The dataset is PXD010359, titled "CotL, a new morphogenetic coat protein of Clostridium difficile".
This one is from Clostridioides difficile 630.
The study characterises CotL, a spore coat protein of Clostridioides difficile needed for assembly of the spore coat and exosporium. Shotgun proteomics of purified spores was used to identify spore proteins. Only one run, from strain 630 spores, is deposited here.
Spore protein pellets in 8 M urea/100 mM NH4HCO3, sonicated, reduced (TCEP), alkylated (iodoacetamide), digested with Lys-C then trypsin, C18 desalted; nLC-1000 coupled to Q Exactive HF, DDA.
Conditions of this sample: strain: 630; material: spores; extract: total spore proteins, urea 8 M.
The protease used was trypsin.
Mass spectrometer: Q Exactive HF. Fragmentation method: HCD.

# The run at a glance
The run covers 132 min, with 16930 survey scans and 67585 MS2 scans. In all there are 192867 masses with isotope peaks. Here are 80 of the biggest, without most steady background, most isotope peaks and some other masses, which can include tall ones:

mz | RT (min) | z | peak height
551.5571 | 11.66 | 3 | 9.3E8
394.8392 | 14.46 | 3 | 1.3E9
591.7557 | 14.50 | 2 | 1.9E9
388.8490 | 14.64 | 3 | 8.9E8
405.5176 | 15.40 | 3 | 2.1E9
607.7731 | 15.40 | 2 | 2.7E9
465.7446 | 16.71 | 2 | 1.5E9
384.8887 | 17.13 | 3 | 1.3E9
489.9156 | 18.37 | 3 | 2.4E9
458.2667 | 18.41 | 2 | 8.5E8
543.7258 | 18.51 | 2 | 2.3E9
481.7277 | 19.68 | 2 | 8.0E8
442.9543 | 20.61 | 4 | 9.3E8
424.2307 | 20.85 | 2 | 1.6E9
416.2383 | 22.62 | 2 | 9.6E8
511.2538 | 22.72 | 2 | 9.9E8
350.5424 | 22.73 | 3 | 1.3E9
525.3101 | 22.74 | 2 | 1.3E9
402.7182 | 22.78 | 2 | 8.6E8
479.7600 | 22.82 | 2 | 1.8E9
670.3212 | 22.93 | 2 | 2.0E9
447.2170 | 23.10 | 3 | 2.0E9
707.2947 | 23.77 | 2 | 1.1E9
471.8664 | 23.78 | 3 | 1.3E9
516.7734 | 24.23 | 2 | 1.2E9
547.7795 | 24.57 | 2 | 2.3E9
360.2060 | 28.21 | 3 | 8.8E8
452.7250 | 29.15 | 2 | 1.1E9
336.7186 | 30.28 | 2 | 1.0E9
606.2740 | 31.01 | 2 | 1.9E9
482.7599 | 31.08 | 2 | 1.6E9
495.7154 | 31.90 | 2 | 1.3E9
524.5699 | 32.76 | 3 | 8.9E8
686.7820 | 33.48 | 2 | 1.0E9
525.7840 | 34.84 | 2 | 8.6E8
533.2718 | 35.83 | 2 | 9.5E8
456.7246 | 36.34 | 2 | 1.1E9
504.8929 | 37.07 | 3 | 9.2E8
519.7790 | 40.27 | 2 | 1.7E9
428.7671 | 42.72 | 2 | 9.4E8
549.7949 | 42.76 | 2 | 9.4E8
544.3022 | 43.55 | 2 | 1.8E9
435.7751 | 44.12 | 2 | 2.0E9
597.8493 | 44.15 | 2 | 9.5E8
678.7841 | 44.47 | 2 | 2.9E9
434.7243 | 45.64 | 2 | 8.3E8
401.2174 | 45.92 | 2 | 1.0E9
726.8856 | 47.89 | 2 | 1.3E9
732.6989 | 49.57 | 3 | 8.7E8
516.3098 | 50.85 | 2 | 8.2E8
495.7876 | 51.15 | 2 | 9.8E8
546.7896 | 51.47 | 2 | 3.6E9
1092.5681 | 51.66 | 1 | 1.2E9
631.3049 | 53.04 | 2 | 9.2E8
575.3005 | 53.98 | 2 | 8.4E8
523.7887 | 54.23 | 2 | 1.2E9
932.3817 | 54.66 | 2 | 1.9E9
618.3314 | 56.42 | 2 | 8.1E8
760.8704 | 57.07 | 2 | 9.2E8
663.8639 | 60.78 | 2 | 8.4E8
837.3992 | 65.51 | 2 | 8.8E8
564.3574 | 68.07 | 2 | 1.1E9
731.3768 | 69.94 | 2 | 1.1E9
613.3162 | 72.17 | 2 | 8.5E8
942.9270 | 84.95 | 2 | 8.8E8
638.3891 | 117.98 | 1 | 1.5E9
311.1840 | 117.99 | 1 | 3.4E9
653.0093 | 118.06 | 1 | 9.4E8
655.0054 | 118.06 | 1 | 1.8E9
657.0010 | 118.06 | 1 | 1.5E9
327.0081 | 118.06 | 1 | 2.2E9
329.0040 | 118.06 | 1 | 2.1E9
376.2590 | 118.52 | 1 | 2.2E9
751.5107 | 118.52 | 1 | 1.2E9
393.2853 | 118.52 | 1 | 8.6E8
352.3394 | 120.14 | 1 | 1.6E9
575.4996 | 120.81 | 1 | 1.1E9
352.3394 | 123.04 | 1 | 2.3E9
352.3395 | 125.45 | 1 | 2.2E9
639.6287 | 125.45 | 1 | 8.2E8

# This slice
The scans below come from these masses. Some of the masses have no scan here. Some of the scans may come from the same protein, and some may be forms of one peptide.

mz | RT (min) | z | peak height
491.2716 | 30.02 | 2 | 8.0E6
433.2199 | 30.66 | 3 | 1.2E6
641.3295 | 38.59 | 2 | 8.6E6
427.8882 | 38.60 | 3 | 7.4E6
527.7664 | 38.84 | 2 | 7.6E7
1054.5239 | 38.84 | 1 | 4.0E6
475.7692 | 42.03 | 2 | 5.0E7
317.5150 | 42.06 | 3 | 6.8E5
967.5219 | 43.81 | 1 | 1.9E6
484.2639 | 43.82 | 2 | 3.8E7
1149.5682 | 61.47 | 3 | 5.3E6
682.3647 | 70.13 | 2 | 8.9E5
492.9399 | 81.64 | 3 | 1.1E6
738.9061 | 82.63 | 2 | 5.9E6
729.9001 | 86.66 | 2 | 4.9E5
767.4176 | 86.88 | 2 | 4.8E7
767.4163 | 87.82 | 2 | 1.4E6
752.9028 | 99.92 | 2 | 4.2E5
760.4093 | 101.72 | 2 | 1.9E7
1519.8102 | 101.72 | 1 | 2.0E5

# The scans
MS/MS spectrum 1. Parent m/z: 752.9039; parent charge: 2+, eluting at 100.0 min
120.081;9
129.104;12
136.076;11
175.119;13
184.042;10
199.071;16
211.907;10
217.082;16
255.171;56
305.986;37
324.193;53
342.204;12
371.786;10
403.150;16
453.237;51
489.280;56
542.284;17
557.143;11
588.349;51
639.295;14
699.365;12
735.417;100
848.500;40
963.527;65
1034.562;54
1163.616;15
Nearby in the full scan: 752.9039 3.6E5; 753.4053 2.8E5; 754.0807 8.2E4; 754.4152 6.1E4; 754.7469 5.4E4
Assigned peaks: y1 +R (175.12), y4 +TNV (489.28), y5 +V (588.35), y6 +F (735.42), y7 +I (848.50), y8 +D (963.53), y9 +A (1034.56), y10 +E (1163.62), b2 +(+27.99)-LL (255.17), b3 +S (342.20), b5 +EA (542.28), b3-H2O (324.19), b4-H2O (453.24), b6-H2O (639.30), int. SE-H2O (199.07), int. SE (217.08), int. SEAD (403.15), imm(F) (120.08)
Best hit: (+27.99)-LLSEADIFVTNVR
Estimated probability: 90%
Source protein: (R)-2-hydroxy-4-methylpentanoate CoA-transferase (hadA, Q5U921)

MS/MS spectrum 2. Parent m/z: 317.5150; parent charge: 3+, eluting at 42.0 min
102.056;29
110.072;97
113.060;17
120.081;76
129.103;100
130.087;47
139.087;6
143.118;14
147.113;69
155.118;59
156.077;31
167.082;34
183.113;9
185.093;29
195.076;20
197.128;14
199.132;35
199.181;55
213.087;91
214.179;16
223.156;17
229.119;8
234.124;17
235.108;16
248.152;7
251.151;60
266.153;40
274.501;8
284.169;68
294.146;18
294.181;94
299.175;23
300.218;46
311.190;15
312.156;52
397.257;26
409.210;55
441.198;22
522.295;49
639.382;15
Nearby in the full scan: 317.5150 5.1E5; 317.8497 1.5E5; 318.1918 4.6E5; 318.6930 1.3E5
Assigned peaks: y1 +K (147.11), y2 +H (284.17), y3 +L (397.26), y3 2+ (199.13), y5 +EI (639.38), b2 +(+26.02)-EG (213.09), b3 +V (312.16), b4 +E (441.20), y1-H2O (129.10), y1-NH3 (130.09), y5-H2O 2+ (311.19), b2-H2O (195.08), b3-H2O (294.15), a2 (185.09), int. LH-CO (223.16), int. VE (229.12), int. LH (251.15), imm(E) (102.06), imm(H) (110.07)
Best hit: (+26.02)-EGVEILHK
Estimated probability: 80%
Could also be: something unlisted (prob. 20%)
Source protein: (R)-2-hydroxy-4-methylpentanoate CoA-transferase (hadA, Q5U921), if the peptide is right

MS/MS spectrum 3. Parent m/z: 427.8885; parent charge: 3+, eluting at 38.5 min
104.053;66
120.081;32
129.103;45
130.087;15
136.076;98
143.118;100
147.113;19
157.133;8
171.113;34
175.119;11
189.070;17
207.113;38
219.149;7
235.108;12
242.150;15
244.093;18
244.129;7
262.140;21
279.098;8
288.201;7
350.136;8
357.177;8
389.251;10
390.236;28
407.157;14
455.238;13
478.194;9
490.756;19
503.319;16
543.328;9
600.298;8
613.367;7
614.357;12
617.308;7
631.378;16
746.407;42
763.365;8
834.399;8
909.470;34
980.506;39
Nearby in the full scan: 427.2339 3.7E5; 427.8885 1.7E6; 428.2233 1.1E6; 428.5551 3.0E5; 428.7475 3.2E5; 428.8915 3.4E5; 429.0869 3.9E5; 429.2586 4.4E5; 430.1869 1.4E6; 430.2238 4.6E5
Assigned peaks: y1 +K (147.11), y2 +D (262.14), y3 +K (390.24), y4 +I (503.32), y5 +Q (631.38), y6 +D (746.41), y7 +Y (909.47), y7 2+ (455.24), y8 +A (980.51), y8 2+ (490.76), b2 +MG (189.07), y1-H2O (129.10), y1-NH3 (130.09), y2-H2O (244.13), y5-H2O (613.37), y5-NH3 (614.36), int. GI-CO (143.12), int. GI (171.11), int. AY-CO (207.11), int. AY (235.11), int. QI (242.15), int. DQ (244.09), int. YD (279.10), int. AYD (350.14), int. DQI (357.18), int. YDQ (407.16), int. AYDQ (478.19), imm(M) (104.05), imm(Y) (136.08)
Best hit: MGIAYDQIKDK
Estimated probability: 99%
Source protein: (R)-2-hydroxy-4-methylpentanoate CoA-transferase (hadA, Q5U921)

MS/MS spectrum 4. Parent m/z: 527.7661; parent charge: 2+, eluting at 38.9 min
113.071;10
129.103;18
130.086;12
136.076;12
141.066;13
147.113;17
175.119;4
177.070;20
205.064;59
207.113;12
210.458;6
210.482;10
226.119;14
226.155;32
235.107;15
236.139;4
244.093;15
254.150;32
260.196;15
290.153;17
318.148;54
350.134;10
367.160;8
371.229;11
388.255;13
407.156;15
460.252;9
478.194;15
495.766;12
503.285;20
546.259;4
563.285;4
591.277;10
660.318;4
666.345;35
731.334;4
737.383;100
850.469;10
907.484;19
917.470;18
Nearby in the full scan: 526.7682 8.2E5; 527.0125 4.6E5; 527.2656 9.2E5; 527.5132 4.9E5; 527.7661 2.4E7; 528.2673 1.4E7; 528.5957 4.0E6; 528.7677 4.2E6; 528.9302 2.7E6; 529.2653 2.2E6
Assigned peaks: y1 +K (147.11), y2 +I (260.20), y3 +Q (388.26), y4 +D (503.29), y5 +Y (666.35), y6 +A (737.38), y7 +I (850.47), y8 +G (907.48), b2 +M(+15.99)G (205.06), b3 +I (318.15), y1-H2O (129.10), y1-NH3 (130.09), y3-NH3 (371.23), b2-CH4SO (141.07), b3-CH4SO (254.15), b7-CH4SO (731.33), a2 (177.07), a3 (290.15), prec-CH4SO 2+ (495.77), int. AY-CO (207.11), int. AY (235.11), int. DQ (244.09), int. AYD (350.13), int. YDQ (407.16), int. AYDQ (478.19), imm(Y) (136.08)
Best hit: M(+15.99)GIAYDQIK
Estimated probability: 99%
Source protein: (R)-2-hydroxy-4-methylpentanoate CoA-transferase (hadA, Q5U921)

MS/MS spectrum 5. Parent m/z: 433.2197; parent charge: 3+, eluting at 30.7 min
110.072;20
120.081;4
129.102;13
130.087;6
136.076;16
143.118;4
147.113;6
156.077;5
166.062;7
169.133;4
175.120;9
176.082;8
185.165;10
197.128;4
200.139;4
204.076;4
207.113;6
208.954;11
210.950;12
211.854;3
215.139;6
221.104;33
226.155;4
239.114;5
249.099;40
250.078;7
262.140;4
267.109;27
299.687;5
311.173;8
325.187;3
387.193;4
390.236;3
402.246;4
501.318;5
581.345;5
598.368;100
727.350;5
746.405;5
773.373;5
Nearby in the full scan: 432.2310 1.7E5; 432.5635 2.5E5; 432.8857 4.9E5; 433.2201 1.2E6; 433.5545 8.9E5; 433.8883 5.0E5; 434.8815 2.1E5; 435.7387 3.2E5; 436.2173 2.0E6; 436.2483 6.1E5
Relative to scan 3, this peptide measures about 15.99 Da heavier. The peaks in common include scan 3's y1, y2, y3 and y6.
Assigned peaks: y1 +K (147.11), y2 +D (262.14), y3 +K (390.24), y6 +DQI (746.41), y1-H2O (129.10), y1-NH3 (130.09), b4-CH4SO (325.19), imm(Y) (136.08)
Best hit: M(+15.99)GIAYDQIKDK
Estimated probability: 90%
Source protein: (R)-2-hydroxy-4-methylpentanoate CoA-transferase (hadA, Q5U921)

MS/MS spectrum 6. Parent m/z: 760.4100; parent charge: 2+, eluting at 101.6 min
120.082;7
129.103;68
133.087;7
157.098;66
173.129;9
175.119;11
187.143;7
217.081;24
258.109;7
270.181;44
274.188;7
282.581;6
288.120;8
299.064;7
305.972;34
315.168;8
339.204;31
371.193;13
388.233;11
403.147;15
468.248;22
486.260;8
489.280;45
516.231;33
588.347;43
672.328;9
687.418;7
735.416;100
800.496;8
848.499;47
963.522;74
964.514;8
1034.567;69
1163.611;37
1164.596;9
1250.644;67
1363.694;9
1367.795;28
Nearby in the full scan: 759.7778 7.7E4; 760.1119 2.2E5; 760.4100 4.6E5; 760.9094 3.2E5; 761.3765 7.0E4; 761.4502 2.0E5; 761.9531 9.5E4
Against scan 1, this peptide measures about 15.01 Da heavier. Shared peaks include scan 1's y1, y4, y5, y6, y7, y8, y9 and y10. Moved by the same mass: scan 1's b2 to 270.18.
Assigned peaks: y1 +R (175.12), y2 +V (274.19), y3 +N (388.23), y4 +T (489.28), y5 +V (588.35), y6 +F (735.42), y7 +I (848.50), y8 +D (963.52), y9 +A (1034.57), y10 +E (1163.61), y11 +S (1250.64), b1 +(+43.01)-L (157.10), b2 +L (270.18), b4 +SE (486.26), b6 +AD (672.33), b3-H2O (339.20), b4-H2O (468.25), a1 (129.10), int. SE (217.08), int. SEA (288.12), int. VTN (315.17), int. SEAD (403.15), imm(F) (120.08)
Best hit: (+43.01)-LLSEADIFVTNVR
Estimated probability: 90%
Source protein: (R)-2-hydroxy-4-methylpentanoate CoA-transferase (hadA, Q5U921)

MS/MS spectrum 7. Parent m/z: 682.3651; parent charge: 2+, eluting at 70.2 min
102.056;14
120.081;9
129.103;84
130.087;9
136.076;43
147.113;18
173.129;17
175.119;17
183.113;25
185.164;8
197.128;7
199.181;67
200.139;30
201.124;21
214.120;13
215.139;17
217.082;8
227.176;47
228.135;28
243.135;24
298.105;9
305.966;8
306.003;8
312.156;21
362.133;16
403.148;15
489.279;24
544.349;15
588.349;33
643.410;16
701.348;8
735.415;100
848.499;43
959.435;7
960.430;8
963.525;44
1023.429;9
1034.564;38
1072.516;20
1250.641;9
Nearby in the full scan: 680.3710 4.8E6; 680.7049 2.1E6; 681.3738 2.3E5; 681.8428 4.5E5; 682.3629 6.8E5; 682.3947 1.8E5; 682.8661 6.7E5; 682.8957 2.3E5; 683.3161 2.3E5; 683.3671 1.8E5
Against scan 1, this peptide measures about 141.08 Da lighter. Shared peaks include scan 1's y1, y4, y5, y6, y7, y8 and y9. Shifted by that mass: that scan's b3 to 201.12 (b2 here).
Assigned peaks: y1 +R (175.12), y4 +TNV (489.28), y5 +V (588.35), y6 +F (735.42), y7 +I (848.50), y8 +D (963.53), y9 +A (1034.56), y11 +SE (1250.64), b2 +LS (201.12), b2-H2O (183.11), b3-H2O (312.16), a2 (173.13), int. NV (214.12), int. SE (217.08), int. SEAD (403.15), imm(E) (102.06), imm(F) (120.08)
Best hit: LSEADIFVTNVR
Estimated probability: 99%
Source protein: (R)-2-hydroxy-4-methylpentanoate CoA-transferase (hadA, Q5U921)

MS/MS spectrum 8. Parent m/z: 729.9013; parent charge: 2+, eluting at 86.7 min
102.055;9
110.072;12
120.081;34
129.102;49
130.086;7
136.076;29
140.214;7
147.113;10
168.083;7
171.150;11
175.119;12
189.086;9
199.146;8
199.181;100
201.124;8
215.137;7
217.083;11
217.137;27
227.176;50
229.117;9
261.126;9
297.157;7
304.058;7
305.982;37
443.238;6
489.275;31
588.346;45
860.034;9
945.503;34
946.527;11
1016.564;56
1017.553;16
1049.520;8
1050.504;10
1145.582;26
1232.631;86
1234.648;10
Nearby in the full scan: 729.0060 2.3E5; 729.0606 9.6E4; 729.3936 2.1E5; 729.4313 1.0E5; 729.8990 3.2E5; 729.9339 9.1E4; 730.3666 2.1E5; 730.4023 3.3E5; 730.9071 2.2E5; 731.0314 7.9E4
Relative to scan 1, the neutral mass is about 46.01 Da lighter. Recurring here: scan 1's y1, y4 and y5.
Assigned peaks: y1 +R (175.12), y4 +TNV (489.28), y5 +V (588.35), y8 +D(-18.01)IF (945.50), y9 +A (1016.56), y10 +E (1145.58), y11 +S (1232.63), b2 +LL (227.18), a2 (199.18), int. SE-CO (189.09), int. LS (201.12), int. SE (217.08), imm(E) (102.06), imm(F) (120.08)
Best hit: LLSEAD(-18.01)IFVTNVR
Estimated probability: 85%
Could also be: something unlisted (prob. 15%)
Source protein: (R)-2-hydroxy-4-methylpentanoate CoA-transferase (hadA, Q5U921)

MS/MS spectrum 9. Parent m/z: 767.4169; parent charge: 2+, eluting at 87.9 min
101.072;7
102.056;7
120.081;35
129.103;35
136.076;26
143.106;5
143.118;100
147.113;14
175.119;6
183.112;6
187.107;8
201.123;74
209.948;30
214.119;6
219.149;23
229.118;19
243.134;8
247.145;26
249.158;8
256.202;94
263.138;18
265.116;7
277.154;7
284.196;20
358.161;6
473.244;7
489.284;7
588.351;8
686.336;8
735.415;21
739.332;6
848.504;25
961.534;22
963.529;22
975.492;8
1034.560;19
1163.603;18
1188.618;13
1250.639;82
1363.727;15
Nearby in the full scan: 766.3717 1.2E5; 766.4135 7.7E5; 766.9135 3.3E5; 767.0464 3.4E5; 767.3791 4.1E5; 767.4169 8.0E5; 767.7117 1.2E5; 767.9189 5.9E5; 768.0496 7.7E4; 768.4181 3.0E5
Relative to scan 6, this peptide measures about 14.01 Da heavier. The peaks in common include scan 6's y4, y5, y6, y7, y8, y9, y10 and y11. Moved by the same mass: that scan's b2 to 284.20, b6 to 686.34.
Assigned peaks: y1 +R (175.12), y4 +TNV (489.28), y5 +V (588.35), y6 +F (735.42), y7 +I (848.50), y8 +D (963.53), y9 +A (1034.56), y10 +E (1163.60), y11 +S (1250.64), y12 +L (1363.73), b2 +(+57.02)-LL (284.20), b6 (686.34), a1 (143.12), a2 (256.20), int. LS-H2O (183.11), int. LS (201.12), int. NV (214.12), int. FV-CO (219.15), int. DI (229.12), int. FV (247.15), imm(E) (102.06), imm(F) (120.08)
Best hit: (+57.02)-LLSEADIFVTNVR
Estimated probability: 80%
Could also be: something unlisted (prob. 20%)
Source protein: (R)-2-hydroxy-4-methylpentanoate CoA-transferase (hadA, Q5U921), if the peptide is right

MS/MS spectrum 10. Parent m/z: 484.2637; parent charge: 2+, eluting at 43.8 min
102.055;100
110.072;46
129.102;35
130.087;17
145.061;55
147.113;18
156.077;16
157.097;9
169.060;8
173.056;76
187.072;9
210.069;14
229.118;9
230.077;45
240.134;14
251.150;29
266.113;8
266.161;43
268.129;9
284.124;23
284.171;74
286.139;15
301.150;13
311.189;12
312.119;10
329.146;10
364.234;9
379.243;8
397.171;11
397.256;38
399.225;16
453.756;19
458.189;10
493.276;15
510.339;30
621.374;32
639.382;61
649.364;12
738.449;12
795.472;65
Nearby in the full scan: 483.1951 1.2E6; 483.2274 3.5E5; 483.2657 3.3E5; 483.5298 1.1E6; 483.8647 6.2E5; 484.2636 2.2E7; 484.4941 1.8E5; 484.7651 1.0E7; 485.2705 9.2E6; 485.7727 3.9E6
Assigned peaks: y1 +K (147.11), y2 +H (284.17), y3 +L (397.26), y4 +I (510.34), y5 +E (639.38), y6 +V (738.45), y7 +G (795.47), b1 +(+43.01)-E (173.06), b2 +G (230.08), b3 +V (329.15), b4 +E (458.19), y1-H2O (129.10), y1-NH3 (130.09), y2-H2O (266.16), y3-H2O (379.24), y5-H2O (621.37), y5-H2O 2+ (311.19), a1 (145.06), a3 (301.15), int. GV (157.10), int. VE (229.12), int. LH (251.15), int. GVE-H2O (268.13), int. GVE (286.14), int. ILH (364.23), int. GVEI (399.23), int. EILH (493.28), imm(E) (102.06), imm(H) (110.07)
Best hit: (+43.01)-EGVEILHK
Estimated probability: 90%
Source protein: (R)-2-hydroxy-4-methylpentanoate CoA-transferase (hadA, Q5U921)

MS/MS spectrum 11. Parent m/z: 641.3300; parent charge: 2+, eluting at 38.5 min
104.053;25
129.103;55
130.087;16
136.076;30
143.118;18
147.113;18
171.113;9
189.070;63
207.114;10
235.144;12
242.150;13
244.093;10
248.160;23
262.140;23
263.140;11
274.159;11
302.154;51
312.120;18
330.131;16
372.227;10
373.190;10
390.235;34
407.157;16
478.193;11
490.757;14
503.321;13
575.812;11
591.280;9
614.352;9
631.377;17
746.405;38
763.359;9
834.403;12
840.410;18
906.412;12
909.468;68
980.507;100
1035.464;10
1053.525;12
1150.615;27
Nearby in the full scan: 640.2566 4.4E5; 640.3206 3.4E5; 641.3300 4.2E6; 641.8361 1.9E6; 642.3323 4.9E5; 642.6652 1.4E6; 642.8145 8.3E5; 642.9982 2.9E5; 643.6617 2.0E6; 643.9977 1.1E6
Same neutral mass as scan 3, at another charge and at about the same time. The peaks in common include that scan's y2, y3, y4, y5, y6, y7, y8 and y8 2+.
Assigned peaks: y1 +K (147.11), y2 +D (262.14), y3 +K (390.24), y4 +I (503.32), y5 +Q (631.38), y6 +D (746.41), y7 +Y (909.47), y8 +A (980.51), y8 2+ (490.76), y10 +GI (1150.62), y10 2+ (575.81), b2 +MG (189.07), b3 +I (302.15), b4 +A (373.19), y1-H2O (129.10), y1-NH3 (130.09), y3-H2O (372.23), y5-NH3 (614.35), a3 (274.16), int. GI-CO (143.12), int. GI (171.11), int. QI (242.15), int. DQ (244.09), int. YDQ (407.16), int. AYDQ (478.19), imm(M) (104.05), imm(Y) (136.08)
Best hit: MGIAYDQIKDK
Estimated probability: 99%
Source protein: (R)-2-hydroxy-4-methylpentanoate CoA-transferase (hadA, Q5U921)

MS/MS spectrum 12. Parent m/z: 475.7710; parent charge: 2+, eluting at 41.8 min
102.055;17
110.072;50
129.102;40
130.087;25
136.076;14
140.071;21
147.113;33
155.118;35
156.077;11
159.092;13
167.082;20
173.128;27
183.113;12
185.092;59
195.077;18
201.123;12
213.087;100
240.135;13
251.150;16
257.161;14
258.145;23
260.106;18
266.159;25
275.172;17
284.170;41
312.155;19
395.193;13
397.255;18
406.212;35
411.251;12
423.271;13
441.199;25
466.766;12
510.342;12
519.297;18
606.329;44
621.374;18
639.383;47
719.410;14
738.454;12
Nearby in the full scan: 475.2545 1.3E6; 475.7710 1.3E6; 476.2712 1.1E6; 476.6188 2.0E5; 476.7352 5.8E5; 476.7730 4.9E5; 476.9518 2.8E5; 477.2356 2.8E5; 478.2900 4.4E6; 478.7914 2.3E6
Compared with scan 10, this peptide measures about 16.99 Da lighter. Shared peaks include that scan's y1, y2, y3, y4, y5 and y6. Shifted by that mass: that scan's b2 to 213.09, b3 to 312.16, b4 to 441.20.
Assigned peaks: y1 +K (147.11), y2 +H (284.17), y3 +L (397.26), y4 +I (510.34), y5 +E (639.38), y6 +V (738.45), b2 +(+26.02)-EG (213.09), b3 +V (312.16), b4 +E (441.20), y1-H2O (129.10), y1-NH3 (130.09), y5-H2O (621.37), b2-H2O (195.08), a2 (185.09), prec-H2O 2+ (466.77), int. LH (251.15), imm(E) (102.06), imm(H) (110.07)
Best hit: (+26.02)-EGVEILHK
Estimated probability: 75%
Could also be: something unlisted (prob. 25%)
Source protein: (R)-2-hydroxy-4-methylpentanoate CoA-transferase (hadA, Q5U921), if the peptide is right

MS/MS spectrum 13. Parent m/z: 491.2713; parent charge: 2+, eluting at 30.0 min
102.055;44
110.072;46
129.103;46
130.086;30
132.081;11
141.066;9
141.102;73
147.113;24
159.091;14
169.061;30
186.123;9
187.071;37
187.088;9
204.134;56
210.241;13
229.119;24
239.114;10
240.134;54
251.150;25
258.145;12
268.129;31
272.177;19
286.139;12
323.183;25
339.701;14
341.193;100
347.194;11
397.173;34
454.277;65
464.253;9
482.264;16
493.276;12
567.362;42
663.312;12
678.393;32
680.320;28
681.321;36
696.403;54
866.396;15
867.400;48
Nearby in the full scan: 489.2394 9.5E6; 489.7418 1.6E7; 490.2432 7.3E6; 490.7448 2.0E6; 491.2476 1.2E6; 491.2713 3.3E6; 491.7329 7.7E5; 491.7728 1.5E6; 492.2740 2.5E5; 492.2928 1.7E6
Assigned peaks: y1 +K (147.11), y2 +H(+57.02) (341.19), y3 +L (454.28), y4 +I (567.36), y5 +E (696.40), b2 +EG (187.07), b3 +V (286.14), y1-H2O (129.10), y1-NH3 (130.09), y2-H2O (323.18), y5-H2O (678.39), y5-H2O 2+ (339.70), b2-H2O (169.06), b3-H2O (268.13), b4-H2O (397.17), a1 (102.06), a3 (258.15), prec-H2O 2+ (482.26), int. VE (229.12), imm(H) (110.07)
Best hit: EGVEILH(+57.02)K
Estimated probability: 75%
Could also be: something unlisted (prob. 25%)
Source protein: (R)-2-hydroxy-4-methylpentanoate CoA-transferase (hadA, Q5U921), if the peptide is right

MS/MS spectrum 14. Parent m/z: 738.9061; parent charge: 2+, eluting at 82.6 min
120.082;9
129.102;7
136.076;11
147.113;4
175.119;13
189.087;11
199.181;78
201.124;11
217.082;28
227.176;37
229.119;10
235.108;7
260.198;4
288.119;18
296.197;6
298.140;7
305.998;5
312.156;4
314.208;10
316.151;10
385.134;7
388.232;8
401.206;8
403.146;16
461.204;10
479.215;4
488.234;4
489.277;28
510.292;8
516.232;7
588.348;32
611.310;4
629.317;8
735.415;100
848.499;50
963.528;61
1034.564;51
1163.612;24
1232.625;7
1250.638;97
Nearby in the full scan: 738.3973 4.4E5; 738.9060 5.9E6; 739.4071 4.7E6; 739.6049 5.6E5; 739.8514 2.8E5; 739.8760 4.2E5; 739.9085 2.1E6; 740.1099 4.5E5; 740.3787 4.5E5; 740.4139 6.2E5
Against scan 8, this peptide measures about 18.01 Da heavier. Recurring here: scan 8's b2, y1, y4 and y5. Shifted by that mass: that scan's y8 to 963.53, y9 to 1034.56, y10 to 1163.61, y11 to 1250.64.
Assigned peaks: y1 +R (175.12), y3 +NV (388.23), y4 +T (489.28), y5 +V (588.35), y6 +F (735.42), y7 +I (848.50), y8 +D (963.53), y9 +A (1034.56), y10 +E (1163.61), y11 +S (1250.64), b2 +LL (227.18), b3 +S (314.21), b6 +EAD (629.32), y11-H2O (1232.63), b3-H2O (296.20), b6-H2O (611.31), a2 (199.18), int. SE-CO (189.09), int. LS (201.12), int. SE (217.08), int. DI (229.12), int. SEA (288.12), int. LSEA (401.21), int. SEAD (403.15), imm(F) (120.08)
Best hit: LLSEADIFVTNVR
Estimated probability: 99%
Source protein: (R)-2-hydroxy-4-methylpentanoate CoA-transferase (hadA, Q5U921)

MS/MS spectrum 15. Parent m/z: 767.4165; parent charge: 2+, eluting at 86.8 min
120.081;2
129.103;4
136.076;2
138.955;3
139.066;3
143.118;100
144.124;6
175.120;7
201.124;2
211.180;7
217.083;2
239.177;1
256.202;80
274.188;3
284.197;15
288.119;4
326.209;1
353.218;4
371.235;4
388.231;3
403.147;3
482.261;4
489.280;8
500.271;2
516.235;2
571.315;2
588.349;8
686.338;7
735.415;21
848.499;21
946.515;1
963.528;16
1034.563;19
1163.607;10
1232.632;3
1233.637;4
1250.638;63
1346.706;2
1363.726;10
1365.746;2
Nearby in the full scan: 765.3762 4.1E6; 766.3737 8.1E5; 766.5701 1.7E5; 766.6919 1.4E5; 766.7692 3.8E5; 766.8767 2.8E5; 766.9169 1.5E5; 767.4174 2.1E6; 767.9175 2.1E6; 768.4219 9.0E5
Relative to scan 14, the neutral mass is about 57.02 Da heavier. Shared peaks include that scan's y4, y5, y6, y7, y8, y9, y10 and y11. Shifted by that mass: that scan's b2 to 284.20, b6 to 686.34.
Assigned peaks: y1 +R (175.12), y2 +V (274.19), y3 +N (388.23), y4 +T (489.28), y5 +V (588.35), y6 +F (735.42), y7 +I (848.50), y8 +D (963.53), y9 +A (1034.56), y10 +E (1163.61), y11 +S (1250.64), y12 +L (1363.73), b2 +(+57.02)-LL (284.20), b4 +SE (500.27), b5 +A (571.32), b6 +D (686.34), y11-H2O (1232.63), y12-NH3 (1346.71), b3-H2O (353.22), a1 (143.12), a2 (256.20), int. LS (201.12), int. SE (217.08), int. SEA (288.12), int. SEAD (403.15), imm(F) (120.08), y11-H2O iso1 (1233.64)
Best hit: (+57.02)-LLSEADIFVTNVR
Estimated probability: 80%
Could also be: something unlisted (prob. 20%)
Source protein: (R)-2-hydroxy-4-methylpentanoate CoA-transferase (hadA, Q5U921), if the peptide is right

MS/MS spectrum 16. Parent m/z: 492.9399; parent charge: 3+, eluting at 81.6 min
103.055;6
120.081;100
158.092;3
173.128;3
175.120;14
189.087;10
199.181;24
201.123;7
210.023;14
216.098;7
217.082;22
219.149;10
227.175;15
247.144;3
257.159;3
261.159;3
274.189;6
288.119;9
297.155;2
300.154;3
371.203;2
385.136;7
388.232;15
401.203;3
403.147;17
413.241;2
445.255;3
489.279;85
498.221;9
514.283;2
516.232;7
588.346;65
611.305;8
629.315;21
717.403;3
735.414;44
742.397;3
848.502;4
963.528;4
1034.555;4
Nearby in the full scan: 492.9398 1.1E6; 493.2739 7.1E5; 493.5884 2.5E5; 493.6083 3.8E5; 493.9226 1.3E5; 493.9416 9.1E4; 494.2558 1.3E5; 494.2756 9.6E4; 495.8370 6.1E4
The same neutral mass as scan 14, in a different charge state. Recurring here: scan 14's y1, y3, y4, y5, y6, y7, y8 and y9.
Assigned peaks: y1 +R (175.12), y2 +V (274.19), y3 +N (388.23), y4 +T (489.28), y5 +V (588.35), y6 +F (735.41), y7 +I (848.50), y8 +D (963.53), y9 +A (1034.56), b2 +LL (227.18), b5 +SEA (514.28), b6 +D (629.32), b7 +I (742.40), y1-NH3 (158.09), y2-NH3 (257.16), y3-NH3 (371.20), y6-H2O (717.40), b6-H2O (611.31), a2 (199.18), int. LS-CO (173.13), int. SE-CO (189.09), int. LS (201.12), int. TN (216.10), int. SE (217.08), int. FV-CO (219.15), int. FV (247.14), int. IF (261.16), int. SEA (288.12), int. ADI (300.15), int. LSEA (401.20), int. SEAD (403.15), imm(F) (120.08)
Best hit: LLSEADIFVTNVR
Estimated probability: 99%
Source protein: (R)-2-hydroxy-4-methylpentanoate CoA-transferase (hadA, Q5U921)

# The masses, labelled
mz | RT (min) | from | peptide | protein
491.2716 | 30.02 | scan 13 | EGVEILH(+57.02)K (uncertain) | hadA, if the peptide is right
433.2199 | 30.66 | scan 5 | M(+15.99)GIAYDQIKDK | hadA
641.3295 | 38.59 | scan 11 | MGIAYDQIKDK | hadA
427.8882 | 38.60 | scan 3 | MGIAYDQIKDK | hadA
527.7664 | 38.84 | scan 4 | M(+15.99)GIAYDQIK | hadA
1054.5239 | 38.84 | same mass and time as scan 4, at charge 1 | M(+15.99)GIAYDQIK | hadA
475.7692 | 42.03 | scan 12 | (+26.02)-EGVEILHK (uncertain) | hadA, if the peptide is right
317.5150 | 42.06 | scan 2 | (+26.02)-EGVEILHK (uncertain) | hadA, if the peptide is right
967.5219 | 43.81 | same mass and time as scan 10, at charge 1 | (+43.01)-EGVEILHK | hadA
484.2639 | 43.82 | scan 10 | (+43.01)-EGVEILHK | hadA
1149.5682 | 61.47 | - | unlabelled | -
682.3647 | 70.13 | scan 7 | LSEADIFVTNVR | hadA
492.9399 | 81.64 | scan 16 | LLSEADIFVTNVR | hadA
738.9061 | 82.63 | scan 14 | LLSEADIFVTNVR | hadA
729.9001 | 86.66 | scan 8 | LLSEAD(-18.01)IFVTNVR | hadA
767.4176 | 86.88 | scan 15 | (+57.02)-LLSEADIFVTNVR (uncertain) | hadA, if the peptide is right
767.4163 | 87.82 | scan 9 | (+57.02)-LLSEADIFVTNVR (uncertain) | hadA, if the peptide is right
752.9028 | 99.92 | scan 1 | (+27.99)-LLSEADIFVTNVR | hadA
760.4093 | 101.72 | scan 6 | (+43.01)-LLSEADIFVTNVR | hadA
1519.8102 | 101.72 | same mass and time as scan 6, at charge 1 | (+43.01)-LLSEADIFVTNVR | hadA

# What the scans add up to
- Scans 1, 3, 4, 5, 6, 7, 8, 10, 11, 14 and 16: 5 peptides of (R)-2-hydroxy-4-methylpentanoate CoA-transferase (hadA, Q5U921). These scans cover residues 79-99 and 106-116 of its 399 residues. Scans 2, 9, 12, 13 and 15 may belong here too.